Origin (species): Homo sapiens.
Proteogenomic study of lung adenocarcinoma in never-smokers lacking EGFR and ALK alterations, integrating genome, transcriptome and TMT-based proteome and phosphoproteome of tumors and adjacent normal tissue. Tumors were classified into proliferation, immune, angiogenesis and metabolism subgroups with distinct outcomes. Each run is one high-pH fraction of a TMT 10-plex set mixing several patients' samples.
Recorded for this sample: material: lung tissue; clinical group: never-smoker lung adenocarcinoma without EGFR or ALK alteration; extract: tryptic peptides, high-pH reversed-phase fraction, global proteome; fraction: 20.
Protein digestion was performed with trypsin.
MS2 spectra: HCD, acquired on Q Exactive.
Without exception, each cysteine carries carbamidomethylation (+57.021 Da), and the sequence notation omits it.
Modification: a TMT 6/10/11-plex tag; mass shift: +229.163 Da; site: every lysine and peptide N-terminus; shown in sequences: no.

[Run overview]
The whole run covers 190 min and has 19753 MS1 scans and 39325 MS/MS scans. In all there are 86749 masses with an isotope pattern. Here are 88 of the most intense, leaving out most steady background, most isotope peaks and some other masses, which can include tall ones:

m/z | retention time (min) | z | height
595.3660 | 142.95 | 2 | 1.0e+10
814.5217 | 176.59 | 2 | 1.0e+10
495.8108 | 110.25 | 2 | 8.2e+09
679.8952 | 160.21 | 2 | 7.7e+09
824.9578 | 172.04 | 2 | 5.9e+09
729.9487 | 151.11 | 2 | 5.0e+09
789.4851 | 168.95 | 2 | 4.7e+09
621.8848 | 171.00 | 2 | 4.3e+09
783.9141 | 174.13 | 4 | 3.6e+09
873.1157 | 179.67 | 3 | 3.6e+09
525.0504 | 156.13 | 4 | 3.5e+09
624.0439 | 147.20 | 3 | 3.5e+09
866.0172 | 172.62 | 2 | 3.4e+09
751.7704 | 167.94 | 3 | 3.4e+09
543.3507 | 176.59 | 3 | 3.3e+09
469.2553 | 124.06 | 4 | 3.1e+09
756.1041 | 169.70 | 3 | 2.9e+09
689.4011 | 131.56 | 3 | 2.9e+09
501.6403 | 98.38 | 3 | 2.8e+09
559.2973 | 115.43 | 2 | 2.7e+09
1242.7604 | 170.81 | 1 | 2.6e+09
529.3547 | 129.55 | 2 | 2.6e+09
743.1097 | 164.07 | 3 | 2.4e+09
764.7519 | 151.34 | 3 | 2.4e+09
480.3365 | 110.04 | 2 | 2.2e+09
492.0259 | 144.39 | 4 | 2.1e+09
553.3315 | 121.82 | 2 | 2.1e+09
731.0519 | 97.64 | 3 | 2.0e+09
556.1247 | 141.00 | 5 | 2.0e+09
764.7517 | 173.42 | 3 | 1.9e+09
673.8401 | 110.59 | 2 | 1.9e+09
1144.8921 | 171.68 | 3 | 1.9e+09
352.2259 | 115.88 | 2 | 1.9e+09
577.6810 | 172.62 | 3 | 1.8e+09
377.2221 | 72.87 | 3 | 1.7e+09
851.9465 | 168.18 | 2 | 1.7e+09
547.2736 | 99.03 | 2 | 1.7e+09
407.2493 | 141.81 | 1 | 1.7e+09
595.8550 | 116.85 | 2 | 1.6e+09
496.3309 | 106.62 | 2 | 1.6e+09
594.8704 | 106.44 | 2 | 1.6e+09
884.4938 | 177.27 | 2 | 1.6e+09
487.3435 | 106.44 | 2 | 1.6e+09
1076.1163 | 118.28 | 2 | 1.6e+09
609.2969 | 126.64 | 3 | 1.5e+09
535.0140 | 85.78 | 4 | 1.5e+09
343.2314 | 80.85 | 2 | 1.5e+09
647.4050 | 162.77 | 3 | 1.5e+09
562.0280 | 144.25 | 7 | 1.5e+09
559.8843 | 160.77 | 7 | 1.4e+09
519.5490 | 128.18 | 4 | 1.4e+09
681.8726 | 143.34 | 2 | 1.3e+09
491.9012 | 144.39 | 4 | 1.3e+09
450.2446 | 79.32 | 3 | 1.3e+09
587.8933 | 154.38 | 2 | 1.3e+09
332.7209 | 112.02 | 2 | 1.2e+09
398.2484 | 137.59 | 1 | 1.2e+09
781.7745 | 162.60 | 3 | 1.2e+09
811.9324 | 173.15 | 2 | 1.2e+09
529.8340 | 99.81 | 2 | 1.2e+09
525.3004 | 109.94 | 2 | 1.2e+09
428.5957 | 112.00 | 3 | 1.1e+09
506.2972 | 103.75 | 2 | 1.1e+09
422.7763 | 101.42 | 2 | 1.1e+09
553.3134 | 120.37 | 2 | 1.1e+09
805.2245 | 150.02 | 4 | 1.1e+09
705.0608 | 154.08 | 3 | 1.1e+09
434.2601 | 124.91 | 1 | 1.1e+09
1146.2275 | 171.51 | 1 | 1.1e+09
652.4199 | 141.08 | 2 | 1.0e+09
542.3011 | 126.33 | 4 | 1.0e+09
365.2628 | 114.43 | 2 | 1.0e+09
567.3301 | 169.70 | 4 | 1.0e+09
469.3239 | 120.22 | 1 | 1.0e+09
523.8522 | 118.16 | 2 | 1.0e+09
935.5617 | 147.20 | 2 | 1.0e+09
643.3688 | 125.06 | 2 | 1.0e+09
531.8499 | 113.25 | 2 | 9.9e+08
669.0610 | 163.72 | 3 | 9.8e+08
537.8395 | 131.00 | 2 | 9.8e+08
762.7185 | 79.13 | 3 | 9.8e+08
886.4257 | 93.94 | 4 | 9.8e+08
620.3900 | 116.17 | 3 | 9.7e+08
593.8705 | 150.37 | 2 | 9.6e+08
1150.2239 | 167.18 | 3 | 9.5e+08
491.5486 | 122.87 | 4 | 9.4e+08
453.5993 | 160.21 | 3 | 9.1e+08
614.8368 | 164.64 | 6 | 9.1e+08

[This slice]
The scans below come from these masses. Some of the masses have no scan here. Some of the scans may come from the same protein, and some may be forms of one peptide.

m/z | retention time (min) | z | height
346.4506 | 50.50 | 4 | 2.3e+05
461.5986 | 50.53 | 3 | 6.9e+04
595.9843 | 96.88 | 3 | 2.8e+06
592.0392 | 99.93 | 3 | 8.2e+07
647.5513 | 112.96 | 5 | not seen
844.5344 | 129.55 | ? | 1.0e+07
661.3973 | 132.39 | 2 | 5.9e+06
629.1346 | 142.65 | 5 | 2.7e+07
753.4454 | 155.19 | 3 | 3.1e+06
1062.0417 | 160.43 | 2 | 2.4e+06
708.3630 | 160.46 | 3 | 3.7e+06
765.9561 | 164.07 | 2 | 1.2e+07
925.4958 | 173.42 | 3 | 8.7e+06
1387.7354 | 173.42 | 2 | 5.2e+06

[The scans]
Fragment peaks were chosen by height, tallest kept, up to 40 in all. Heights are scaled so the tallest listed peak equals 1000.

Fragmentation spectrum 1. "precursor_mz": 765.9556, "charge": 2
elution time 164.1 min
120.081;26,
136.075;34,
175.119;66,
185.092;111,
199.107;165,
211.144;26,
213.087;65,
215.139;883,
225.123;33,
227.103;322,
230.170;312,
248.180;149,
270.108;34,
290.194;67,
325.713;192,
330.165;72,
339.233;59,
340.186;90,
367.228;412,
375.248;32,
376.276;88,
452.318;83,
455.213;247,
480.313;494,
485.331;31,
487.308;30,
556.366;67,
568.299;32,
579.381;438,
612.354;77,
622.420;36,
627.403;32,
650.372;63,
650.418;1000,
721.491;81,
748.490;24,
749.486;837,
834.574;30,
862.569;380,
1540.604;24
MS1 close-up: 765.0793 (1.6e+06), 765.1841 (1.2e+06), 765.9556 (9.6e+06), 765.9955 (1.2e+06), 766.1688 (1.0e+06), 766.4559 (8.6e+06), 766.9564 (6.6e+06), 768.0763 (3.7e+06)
Proposed peptide: HIVAVLPEIDPV
Estimated probability: 99%
Source protein: N-acetyl-D-glucosamine kinase (NAGK, Q9UJ70)
Fragment ions:
120.081;26 (none),
136.075;34 (none),
175.119;66 (none),
185.092;111 (internal-DP-CO),
199.107;165 (internal-PE-CO),
211.144;26 (internal-LP),
213.087;65 (internal-DP),
215.139;883 (y(2)),
225.123;33 (none),
227.103;322 (internal-PE),
230.170;312 (intact tag),
248.180;149 (none),
270.108;34 (none),
290.194;67 (none),
325.713;192 (none),
330.165;72 (y(3)),
339.233;59 (a(1)),
340.186;90 (internal-LPE),
367.228;412 (b(1)),
375.248;32 (none),
376.276;88 (none),
452.318;83 (a(2)),
455.213;247 (internal-PEID),
480.313;494 (b(2)),
485.331;31 (none),
487.308;30 (none),
556.366;67 (none),
568.299;32 (none),
579.381;438 (b(3)),
612.354;77 (none),
622.420;36 (a(4)),
627.403;32 (none),
650.372;63 (none),
650.418;1000 (b(4)),
721.491;81 (a(5)),
748.490;24 (none),
749.486;837 (b(5)),
834.574;30 (a(6)),
862.569;380 (b(6)),
1540.604;24 (none)

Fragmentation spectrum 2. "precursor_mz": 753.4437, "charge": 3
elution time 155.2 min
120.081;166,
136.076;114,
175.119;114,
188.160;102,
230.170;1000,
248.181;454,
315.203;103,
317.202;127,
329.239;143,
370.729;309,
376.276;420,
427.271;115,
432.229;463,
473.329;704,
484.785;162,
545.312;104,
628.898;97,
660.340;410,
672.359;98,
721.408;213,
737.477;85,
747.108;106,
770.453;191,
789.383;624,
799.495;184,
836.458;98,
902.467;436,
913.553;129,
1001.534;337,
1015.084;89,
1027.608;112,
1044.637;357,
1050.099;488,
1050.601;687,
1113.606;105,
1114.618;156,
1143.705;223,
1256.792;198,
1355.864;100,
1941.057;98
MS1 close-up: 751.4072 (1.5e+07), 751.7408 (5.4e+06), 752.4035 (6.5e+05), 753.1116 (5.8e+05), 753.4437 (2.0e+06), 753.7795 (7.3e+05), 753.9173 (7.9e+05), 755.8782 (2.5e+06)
Proposed peptide: SDIDEIVLVGGSTRIPK at M+1
Estimated probability: 99%
Source protein: Endoplasmic reticulum chaperone BiP (HSPA5, P11021)
Fragment ions:
120.081;166 (none),
136.076;114 (none),
175.119;114 (none),
188.160;102 (none),
230.170;1000 (intact tag),
248.181;454 (none),
315.203;103 (none),
317.202;127 (b(1)),
329.239;143 (none),
370.729;309 (none),
376.276;420 (y(1)),
427.271;115 (none),
432.229;463 (b(2)),
473.329;704 (y(2)),
484.785;162 (none),
545.312;104 (b(3)),
628.898;97 (y(10)²⁺),
660.340;410 (b(4)),
672.359;98 (none),
721.408;213 (none),
737.477;85 (none),
747.108;106 (parent-H2O³⁺),
770.453;191 (none),
789.383;624 (b(5)),
799.495;184 (y(13)²⁺),
836.458;98 (b(14)²⁺),
902.467;436 (b(6)),
913.553;129 (y(15)²⁺),
1001.534;337 (b(7)),
1015.084;89 (none),
1027.608;112 (y(8)-NH3),
1044.637;357 (y(8)),
1050.099;488 (none),
1050.601;687 (none),
1113.606;105 (none),
1114.618;156 (b(8)),
1143.705;223 (y(9)),
1256.792;198 (y(10)),
1355.864;100 (y(11)),
1941.057;98 (none)

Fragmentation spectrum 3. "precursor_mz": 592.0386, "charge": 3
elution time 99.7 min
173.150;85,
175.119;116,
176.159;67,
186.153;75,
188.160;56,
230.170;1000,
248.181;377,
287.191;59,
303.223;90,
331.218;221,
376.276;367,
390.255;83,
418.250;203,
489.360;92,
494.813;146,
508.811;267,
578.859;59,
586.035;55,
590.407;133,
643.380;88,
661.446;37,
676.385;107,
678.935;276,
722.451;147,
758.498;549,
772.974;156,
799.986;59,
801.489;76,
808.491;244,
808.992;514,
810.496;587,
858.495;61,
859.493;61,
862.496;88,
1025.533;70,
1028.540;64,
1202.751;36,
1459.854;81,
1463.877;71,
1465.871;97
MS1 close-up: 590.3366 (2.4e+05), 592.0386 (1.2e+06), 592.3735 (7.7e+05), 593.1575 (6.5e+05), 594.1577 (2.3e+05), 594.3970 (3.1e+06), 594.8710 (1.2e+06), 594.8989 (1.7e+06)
Proposed peptide: TSPSGKPATLK
Estimated probability: 99%
Source protein: DNA repair nuclease/redox regulator APEX1 (APEX1, P27695)
Fragment ions:
173.150;85 (none),
175.119;116 (none),
176.159;67 (none),
186.153;75 (none),
188.160;56 (none),
230.170;1000 (intact tag),
248.181;377 (none),
287.191;59 (y(3)-NH3²⁺),
303.223;90 (a(1)),
331.218;221 (b(1)),
376.276;367 (y(1)),
390.255;83 (a(2)),
418.250;203 (b(2)),
489.360;92 (y(2)),
494.813;146 (none),
508.811;267 (b(6)²⁺),
578.859;59 (none),
586.035;55 (parent-H2O³⁺),
590.407;133 (y(3)),
643.380;88 (b(9)²⁺),
661.446;37 (y(4)),
676.385;107 (none),
678.935;276 (y(9)²⁺),
722.451;147 (y(10)²⁺),
758.498;549 (y(5)),
772.974;156 (none),
799.986;59 (none),
801.489;76 (none),
808.491;244 (none),
808.992;514 (none),
810.496;587 (none),
858.495;61 (none),
859.493;61 (none),
862.496;88 (none),
1025.533;70 (none),
1028.540;64 (none),
1202.751;36 (none),
1459.854;81 (none),
1463.877;71 (none),
1465.871;97 (none)

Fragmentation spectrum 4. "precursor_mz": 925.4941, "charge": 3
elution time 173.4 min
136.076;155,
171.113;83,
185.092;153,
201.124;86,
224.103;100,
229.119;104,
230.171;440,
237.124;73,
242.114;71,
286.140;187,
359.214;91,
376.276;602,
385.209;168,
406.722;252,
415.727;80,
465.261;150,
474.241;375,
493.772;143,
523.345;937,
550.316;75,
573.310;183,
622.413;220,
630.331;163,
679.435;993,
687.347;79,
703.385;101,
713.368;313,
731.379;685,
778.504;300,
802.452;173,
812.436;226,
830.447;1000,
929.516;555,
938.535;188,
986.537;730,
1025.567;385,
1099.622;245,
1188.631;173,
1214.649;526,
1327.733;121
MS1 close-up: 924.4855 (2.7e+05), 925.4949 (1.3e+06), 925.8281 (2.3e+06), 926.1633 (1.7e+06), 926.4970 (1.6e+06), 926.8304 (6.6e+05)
Proposed peptide: EDVGTVVGIDLGTTYSCVGVFK
Estimated probability: 99%
Source protein: Endoplasmic reticulum chaperone BiP (HSPA5, P11021)
Fragment ions:
136.076;155 (imm(Y)),
171.113;83 (internal-GI),
185.092;153 (none),
201.124;86 (internal-TV),
224.103;100 (none),
229.119;104 (internal-ID),
230.171;440 (intact tag),
237.124;73 (none),
242.114;71 (none),
286.140;187 (internal-GID),
359.214;91 (b(1)),
376.276;602 (y(1)),
385.209;168 (internal-VGID),
406.722;252 (none),
415.727;80 (none),
465.261;150 (none),
474.241;375 (b(2)),
493.772;143 (none),
523.345;937 (y(2)),
550.316;75 (none),
573.310;183 (b(3)),
622.413;220 (y(3)),
630.331;163 (b(4)),
679.435;993 (y(4)),
687.347;79 (y(10)-NH3²⁺),
703.385;101 (a(5)),
713.368;313 (b(5)-H2O),
731.379;685 (b(5)),
778.504;300 (y(5)),
802.452;173 (a(6)),
812.436;226 (b(6)-H2O),
830.447;1000 (b(6)),
929.516;555 (b(7)),
938.535;188 (y(6)),
986.537;730 (b(8)),
1025.567;385 (y(7)),
1099.622;245 (b(9)),
1188.631;173 (y(8)),
1214.649;526 (b(10)),
1327.733;121 (b(11))

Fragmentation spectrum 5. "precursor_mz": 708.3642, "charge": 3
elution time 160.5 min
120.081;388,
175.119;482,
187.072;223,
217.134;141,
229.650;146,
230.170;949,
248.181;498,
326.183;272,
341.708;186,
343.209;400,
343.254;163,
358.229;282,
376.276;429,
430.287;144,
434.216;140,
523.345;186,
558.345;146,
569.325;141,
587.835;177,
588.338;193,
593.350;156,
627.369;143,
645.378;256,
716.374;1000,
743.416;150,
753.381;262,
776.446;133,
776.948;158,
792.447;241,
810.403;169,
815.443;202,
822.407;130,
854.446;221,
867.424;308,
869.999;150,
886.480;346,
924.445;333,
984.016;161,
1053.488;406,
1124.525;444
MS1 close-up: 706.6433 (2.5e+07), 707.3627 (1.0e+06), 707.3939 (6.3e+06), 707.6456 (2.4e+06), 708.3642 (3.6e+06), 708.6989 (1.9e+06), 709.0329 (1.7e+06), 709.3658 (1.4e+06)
Proposed peptide: LSYCGGGEALAVPFEPAR
Estimated probability: 99%
Source protein: UPF0598 protein C8orf82 (C8orf82, Q6P1X6)
Fragment ions:
120.081;388 (imm(F)),
175.119;482 (y(1)),
187.072;223 (internal-GE),
217.134;141 (none),
229.650;146 (none),
230.170;949 (intact tag),
248.181;498 (none),
326.183;272 (y(3)-NH3),
341.708;186 (none),
343.209;400 (y(3)),
343.254;163 (b(1)),
358.229;282 (none),
376.276;429 (none),
430.287;144 (b(2)),
434.216;140 (none),
523.345;186 (none),
558.345;146 (none),
569.325;141 (none),
587.835;177 (none),
588.338;193 (none),
593.350;156 (b(3)),
627.369;143 (none),
645.378;256 (none),
716.374;1000 (y(6)),
743.416;150 (none),
753.381;262 (b(4)),
776.446;133 (none),
776.948;158 (none),
792.447;241 (none),
810.403;169 (b(5)),
815.443;202 (y(7)),
822.407;130 (none),
854.446;221 (none),
867.424;308 (b(6)),
869.999;150 (none),
886.480;346 (y(8)),
924.445;333 (b(7)),
984.016;161 (none),
1053.488;406 (b(8)),
1124.525;444 (b(9))

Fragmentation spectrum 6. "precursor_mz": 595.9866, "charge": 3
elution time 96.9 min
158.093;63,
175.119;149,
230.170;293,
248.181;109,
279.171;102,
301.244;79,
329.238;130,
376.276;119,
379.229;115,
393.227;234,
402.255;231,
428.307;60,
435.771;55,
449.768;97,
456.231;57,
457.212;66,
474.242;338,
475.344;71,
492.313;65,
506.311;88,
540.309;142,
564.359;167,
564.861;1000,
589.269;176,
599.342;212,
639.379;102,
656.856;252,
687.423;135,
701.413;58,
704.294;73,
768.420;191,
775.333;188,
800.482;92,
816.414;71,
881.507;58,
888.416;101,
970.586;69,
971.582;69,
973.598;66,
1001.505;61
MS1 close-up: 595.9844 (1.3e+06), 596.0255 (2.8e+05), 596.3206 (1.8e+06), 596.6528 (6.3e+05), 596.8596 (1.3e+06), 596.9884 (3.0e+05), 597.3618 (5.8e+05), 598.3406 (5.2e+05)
Proposed peptide: NGRVEIIAN[+0.9840]DQGNR
Estimated probability: 99%
Source protein: Endoplasmic reticulum chaperone BiP (HSPA5, P11021)
Fragment ions:
158.093;63 (y(1)-NH3),
175.119;149 (y(1)),
230.170;293 (intact tag),
248.181;109 (none),
279.171;102 (b(3)²⁺),
301.244;79 (none),
329.238;130 (none),
376.276;119 (none),
379.229;115 (none),
393.227;234 (b(5)²⁺),
402.255;231 (none),
428.307;60 (none),
435.771;55 (none),
449.768;97 (b(6)²⁺),
456.231;57 (y(4)-H2O),
457.212;66 (y(4)-NH3),
474.242;338 (y(4)),
475.344;71 (none),
492.313;65 (none),
506.311;88 (b(7)²⁺),
540.309;142 (b(3)-NH3),
564.359;167 (none),
564.861;1000 (none),
589.269;176 (y(5)),
599.342;212 (b(9)²⁺),
639.379;102 (b(4)-NH3),
656.856;252 (b(10)²⁺),
687.423;135 (none),
701.413;58 (none),
704.294;73 (y(6)),
768.420;191 (b(5)-NH3),
775.333;188 (y(7)),
800.482;92 (none),
816.414;71 (none),
881.507;58 (b(6)-NH3),
888.416;101 (y(8)),
970.586;69 (none),
971.582;69 (none),
973.598;66 (none),
1001.505;61 (y(9))

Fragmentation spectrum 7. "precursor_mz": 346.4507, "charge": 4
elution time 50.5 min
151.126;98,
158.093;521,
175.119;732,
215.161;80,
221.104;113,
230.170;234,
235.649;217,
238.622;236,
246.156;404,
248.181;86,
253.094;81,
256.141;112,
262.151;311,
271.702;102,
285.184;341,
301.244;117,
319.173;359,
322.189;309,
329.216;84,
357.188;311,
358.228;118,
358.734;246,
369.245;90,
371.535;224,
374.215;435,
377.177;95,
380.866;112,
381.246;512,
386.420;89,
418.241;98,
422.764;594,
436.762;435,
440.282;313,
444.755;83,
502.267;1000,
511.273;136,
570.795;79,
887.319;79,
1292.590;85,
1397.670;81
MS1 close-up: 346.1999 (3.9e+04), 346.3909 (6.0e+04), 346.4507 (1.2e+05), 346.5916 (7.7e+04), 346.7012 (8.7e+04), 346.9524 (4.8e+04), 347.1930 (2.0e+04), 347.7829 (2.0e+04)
Proposed peptide: RALSSQHQAR
Estimated probability: 99%
Source protein: Endoplasmic reticulum chaperone BiP (HSPA5, P11021)
Fragment ions:
151.126;98 (none),
158.093;521 (y(1)-NH3),
175.119;732 (y(1)),
215.161;80 (none),
221.104;113 (none),
230.170;234 (intact tag),
235.649;217 (none),
238.622;236 (none),
246.156;404 (y(2)),
248.181;86 (none),
253.094;81 (none),
256.141;112 (y(4)²⁺),
262.151;311 (none),
271.702;102 (none),
285.184;341 (none),
301.244;117 (none),
319.173;359 (none),
322.189;309 (none),
329.216;84 (b(4)²⁺),
357.188;311 (y(3)-NH3),
358.228;118 (none),
358.734;246 (none),
369.245;90 (none),
371.535;224 (none),
374.215;435 (y(3)),
377.177;95 (none),
380.866;112 (none),
381.246;512 (none),
386.420;89 (none),
418.241;98 (none),
422.764;594 (none),
436.762;435 (b(6)²⁺),
440.282;313 (b(2)-NH3),
444.755;83 (none),
502.267;1000 (none),
511.273;136 (y(4)),
570.795;79 (none),
887.319;79 (none),
1292.590;85 (none),
1397.670;81 (none)

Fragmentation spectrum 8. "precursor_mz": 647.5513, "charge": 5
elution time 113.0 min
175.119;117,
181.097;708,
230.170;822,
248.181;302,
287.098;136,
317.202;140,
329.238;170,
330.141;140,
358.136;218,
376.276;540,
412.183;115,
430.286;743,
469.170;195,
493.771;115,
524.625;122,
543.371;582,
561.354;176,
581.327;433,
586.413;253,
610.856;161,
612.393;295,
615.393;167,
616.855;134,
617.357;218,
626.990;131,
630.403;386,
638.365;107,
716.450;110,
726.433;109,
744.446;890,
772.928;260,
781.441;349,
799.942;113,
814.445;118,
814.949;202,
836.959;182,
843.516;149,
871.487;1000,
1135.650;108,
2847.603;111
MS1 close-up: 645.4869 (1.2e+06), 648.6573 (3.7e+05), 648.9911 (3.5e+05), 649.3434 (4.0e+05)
Proposed peptide: SLLSNVEGDNAVPM[+15.9949]QHNNRPTQPLK
Estimated probability: 90%
Source protein: Carbonic anhydrase 1 (CA1, P00915)
Fragment ions:
175.119;117 (none),
181.097;708 (none),
230.170;822 (intact tag),
248.181;302 (none),
287.098;136 (internal-GDN),
317.202;140 (b(1)),
329.238;170 (none),
330.141;140 (none),
358.136;218 (internal-GDNA),
376.276;540 (y(1)),
412.183;115 (none),
430.286;743 (b(2)),
469.170;195 (none),
493.771;115 (none),
524.625;122 (none),
543.371;582 (b(3)),
561.354;176 (none),
581.327;433 (none),
586.413;253 (y(3)),
610.856;161 (none),
612.393;295 (b(4)-H2O),
615.393;167 (none),
616.855;134 (none),
617.357;218 (none),
626.990;131 (none),
630.403;386 (b(4)),
638.365;107 (none),
716.450;110 (a(5)),
726.433;109 (b(5)-H2O),
744.446;890 (b(5)),
772.928;260 (y(11)-NH3²⁺),
781.441;349 (y(11)²⁺),
799.942;113 (none),
814.445;118 (none),
814.949;202 (none),
836.959;182 (none),
843.516;149 (b(6)),
871.487;1000 (none),
1135.650;108 (none),
2847.603;111 (none)

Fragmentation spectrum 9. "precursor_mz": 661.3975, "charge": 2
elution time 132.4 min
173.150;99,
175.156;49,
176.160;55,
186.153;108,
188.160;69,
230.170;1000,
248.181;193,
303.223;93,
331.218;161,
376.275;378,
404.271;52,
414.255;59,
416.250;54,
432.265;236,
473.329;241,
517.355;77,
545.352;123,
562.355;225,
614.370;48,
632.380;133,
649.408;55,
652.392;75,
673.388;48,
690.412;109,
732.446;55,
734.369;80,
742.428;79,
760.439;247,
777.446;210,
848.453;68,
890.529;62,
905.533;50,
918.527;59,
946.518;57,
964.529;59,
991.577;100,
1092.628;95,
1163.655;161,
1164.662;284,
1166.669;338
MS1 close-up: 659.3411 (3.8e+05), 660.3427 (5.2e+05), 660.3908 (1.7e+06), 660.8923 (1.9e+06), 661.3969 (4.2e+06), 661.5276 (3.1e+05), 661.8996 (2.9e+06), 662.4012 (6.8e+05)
Proposed peptide: TTLSQWK
Estimated probability: 99%
Source protein: Chordin-like protein 1 (CHRDL1, Q9BU40)
Fragment ions:
173.150;99 (none),
175.156;49 (none),
176.160;55 (none),
186.153;108 (none),
188.160;69 (none),
230.170;1000 (intact tag),
248.181;193 (none),
303.223;93 (a(1)),
331.218;161 (b(1)),
376.275;378 (y(1)),
404.271;52 (a(2)),
414.255;59 (b(2)-H2O),
416.250;54 (none),
432.265;236 (b(2)),
473.329;241 (none),
517.355;77 (a(3)),
545.352;123 (b(3)),
562.355;225 (y(2)),
614.370;48 (b(4)-H2O),
632.380;133 (b(4)),
649.408;55 (none),
652.392;75 (parent-H2O²⁺),
673.388;48 (y(3)-NH3),
690.412;109 (y(3)),
732.446;55 (a(5)),
734.369;80 (none),
742.428;79 (b(5)-H2O),
760.439;247 (b(5)),
777.446;210 (y(4)),
848.453;68 (none),
890.529;62 (y(5)),
905.533;50 (none),
918.527;59 (a(6)),
946.518;57 (b(6)),
964.529;59 (none),
991.577;100 (y(6)),
1092.628;95 (none),
1163.655;161 (none),
1164.662;284 (none),
1166.669;338 (none)

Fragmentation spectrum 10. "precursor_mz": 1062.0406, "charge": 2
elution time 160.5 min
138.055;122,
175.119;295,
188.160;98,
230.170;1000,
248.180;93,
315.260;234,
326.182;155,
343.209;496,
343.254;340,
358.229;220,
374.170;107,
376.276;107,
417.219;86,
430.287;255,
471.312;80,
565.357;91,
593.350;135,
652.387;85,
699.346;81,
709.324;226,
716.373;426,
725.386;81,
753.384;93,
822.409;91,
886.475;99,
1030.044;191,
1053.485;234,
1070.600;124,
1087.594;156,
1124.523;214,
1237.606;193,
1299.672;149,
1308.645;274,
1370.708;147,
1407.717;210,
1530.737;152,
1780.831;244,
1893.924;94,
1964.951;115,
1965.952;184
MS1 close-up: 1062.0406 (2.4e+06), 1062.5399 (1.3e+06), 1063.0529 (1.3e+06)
The same neutral mass as scan 5, in a different charge state and at about the same time. Shared peaks include scan 5's b(3), b(4), b(8), b(9), y(1), y(3), y(6) and y(8).
Proposed peptide: LSYCGGGEALAVPFEPAR
Estimated probability: 99%
Source protein: UPF0598 protein C8orf82 (C8orf82, Q6P1X6)
Fragment ions:
138.055;122 (none),
175.119;295 (y(1)),
188.160;98 (none),
230.170;1000 (intact tag),
248.180;93 (none),
315.260;234 (a(1)),
326.182;155 (y(3)-NH3),
343.209;496 (y(3)),
343.254;340 (b(1)),
358.229;220 (none),
374.170;107 (internal-PFE),
376.276;107 (none),
417.219;86 (none),
430.287;255 (b(2)),
471.312;80 (none),
565.357;91 (a(3)),
593.350;135 (b(3)),
652.387;85 (none),
699.346;81 (y(6)-NH3),
709.324;226 (none),
716.373;426 (y(6)),
725.386;81 (a(4)),
753.384;93 (b(4)),
822.409;91 (none),
886.475;99 (y(8)),
1030.044;191 (none),
1053.485;234 (b(8)),
1070.600;124 (y(10)),
1087.594;156 (none),
1124.523;214 (b(9)),
1237.606;193 (b(10)),
1299.672;149 (none),
1308.645;274 (b(11)),
1370.708;147 (y(14)),
1407.717;210 (b(12)),
1530.737;152 (y(15)),
1780.831;244 (y(17)),
1893.924;94 (none),
1964.951;115 (none),
1965.952;184 (none)

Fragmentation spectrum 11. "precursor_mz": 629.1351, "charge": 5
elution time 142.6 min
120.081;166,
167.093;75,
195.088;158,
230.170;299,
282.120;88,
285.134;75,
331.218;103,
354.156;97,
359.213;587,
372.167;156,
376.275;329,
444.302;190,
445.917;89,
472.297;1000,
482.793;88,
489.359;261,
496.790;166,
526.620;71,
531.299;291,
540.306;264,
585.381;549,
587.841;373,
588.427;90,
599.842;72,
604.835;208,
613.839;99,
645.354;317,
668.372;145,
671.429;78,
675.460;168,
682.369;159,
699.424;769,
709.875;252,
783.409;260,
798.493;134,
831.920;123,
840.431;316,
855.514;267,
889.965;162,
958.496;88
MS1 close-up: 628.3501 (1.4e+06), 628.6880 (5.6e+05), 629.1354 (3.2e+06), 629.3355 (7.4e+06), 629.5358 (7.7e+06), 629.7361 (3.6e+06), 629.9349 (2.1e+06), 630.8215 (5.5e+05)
Proposed peptide: EIINVGHSFHVNFEDNDNRSVLK
Estimated probability: 99%
Source protein: Carbonic anhydrase 1 (CA1, P00915)
Fragment ions:
120.081;166 (imm(F)),
167.093;75 (internal-GH-CO),
195.088;158 (internal-GH),
230.170;299 (intact tag),
282.120;88 (internal-GHS),
285.134;75 (internal-FH),
331.218;103 (a(1)),
354.156;97 (internal-HSF-H2O),
359.213;587 (b(1)),
372.167;156 (internal-HSF),
376.275;329 (y(1)),
444.302;190 (a(2)),
445.917;89 (none),
472.297;1000 (b(2)),
482.793;88 (none),
489.359;261 (y(2)),
496.790;166 (b(7)²⁺),
526.620;71 (none),
531.299;291 (b(8)-H2O²⁺),
540.306;264 (b(8)²⁺),
585.381;549 (b(3)),
587.841;373 (y(8)²⁺),
588.427;90 (y(3)),
599.842;72 (none),
604.835;208 (b(9)-H2O²⁺),
613.839;99 (b(9)²⁺),
645.354;317 (y(9)²⁺),
668.372;145 (none),
671.429;78 (a(4)),
675.460;168 (y(4)),
682.369;159 (b(10)²⁺),
699.424;769 (b(4)),
709.875;252 (y(10)²⁺),
783.409;260 (y(11)²⁺),
798.493;134 (b(5)),
831.920;123 (y(12)-NH3²⁺),
840.431;316 (y(12)²⁺),
855.514;267 (b(6)),
889.965;162 (y(13)²⁺),
958.496;88 (y(14)²⁺)

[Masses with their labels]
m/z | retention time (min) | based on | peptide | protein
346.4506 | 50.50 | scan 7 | RALSSQHQAR | HSPA5
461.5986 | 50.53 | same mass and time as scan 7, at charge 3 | RALSSQHQAR | HSPA5
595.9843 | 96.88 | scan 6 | NGRVEIIAN[+0.9840]DQGNR | HSPA5
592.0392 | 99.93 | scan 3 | TSPSGKPATLK | APEX1
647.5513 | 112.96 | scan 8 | SLLSNVEGDNAVPM[+15.9949]QHNNRPTQPLK | CA1
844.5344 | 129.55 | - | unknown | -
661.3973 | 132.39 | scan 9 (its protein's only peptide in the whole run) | TTLSQWK | CHRDL1 (rests on one peptide)
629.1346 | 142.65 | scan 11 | EIINVGHSFHVNFEDNDNRSVLK | CA1
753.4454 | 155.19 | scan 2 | SDIDEIVLVGGSTRIPK at M+1 | HSPA5
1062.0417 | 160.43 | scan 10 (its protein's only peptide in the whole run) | LSYCGGGEALAVPFEPAR | C8orf82 (rests on one peptide)
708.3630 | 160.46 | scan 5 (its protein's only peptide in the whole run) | LSYCGGGEALAVPFEPAR | C8orf82 (rests on one peptide)
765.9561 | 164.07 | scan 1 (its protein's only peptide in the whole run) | HIVAVLPEIDPV | NAGK (rests on one peptide)
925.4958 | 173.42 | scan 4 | EDVGTVVGIDLGTTYSCVGVFK | HSPA5
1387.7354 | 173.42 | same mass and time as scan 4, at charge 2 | EDVGTVVGIDLGTTYSCVGVFK | HSPA5

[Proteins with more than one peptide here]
- Scans 2, 4, 6 and 7: 4 peptides of Endoplasmic reticulum chaperone BiP (HSPA5, P11021). These scans cover residues 25-60, 297-306 and 354-370 of its 654 residues.
- Scans 8 and 11: 2 peptides of Carbonic anhydrase 1 (CA1, P00915). These scans cover residues 59-81 and 229-253 of its 261 residues.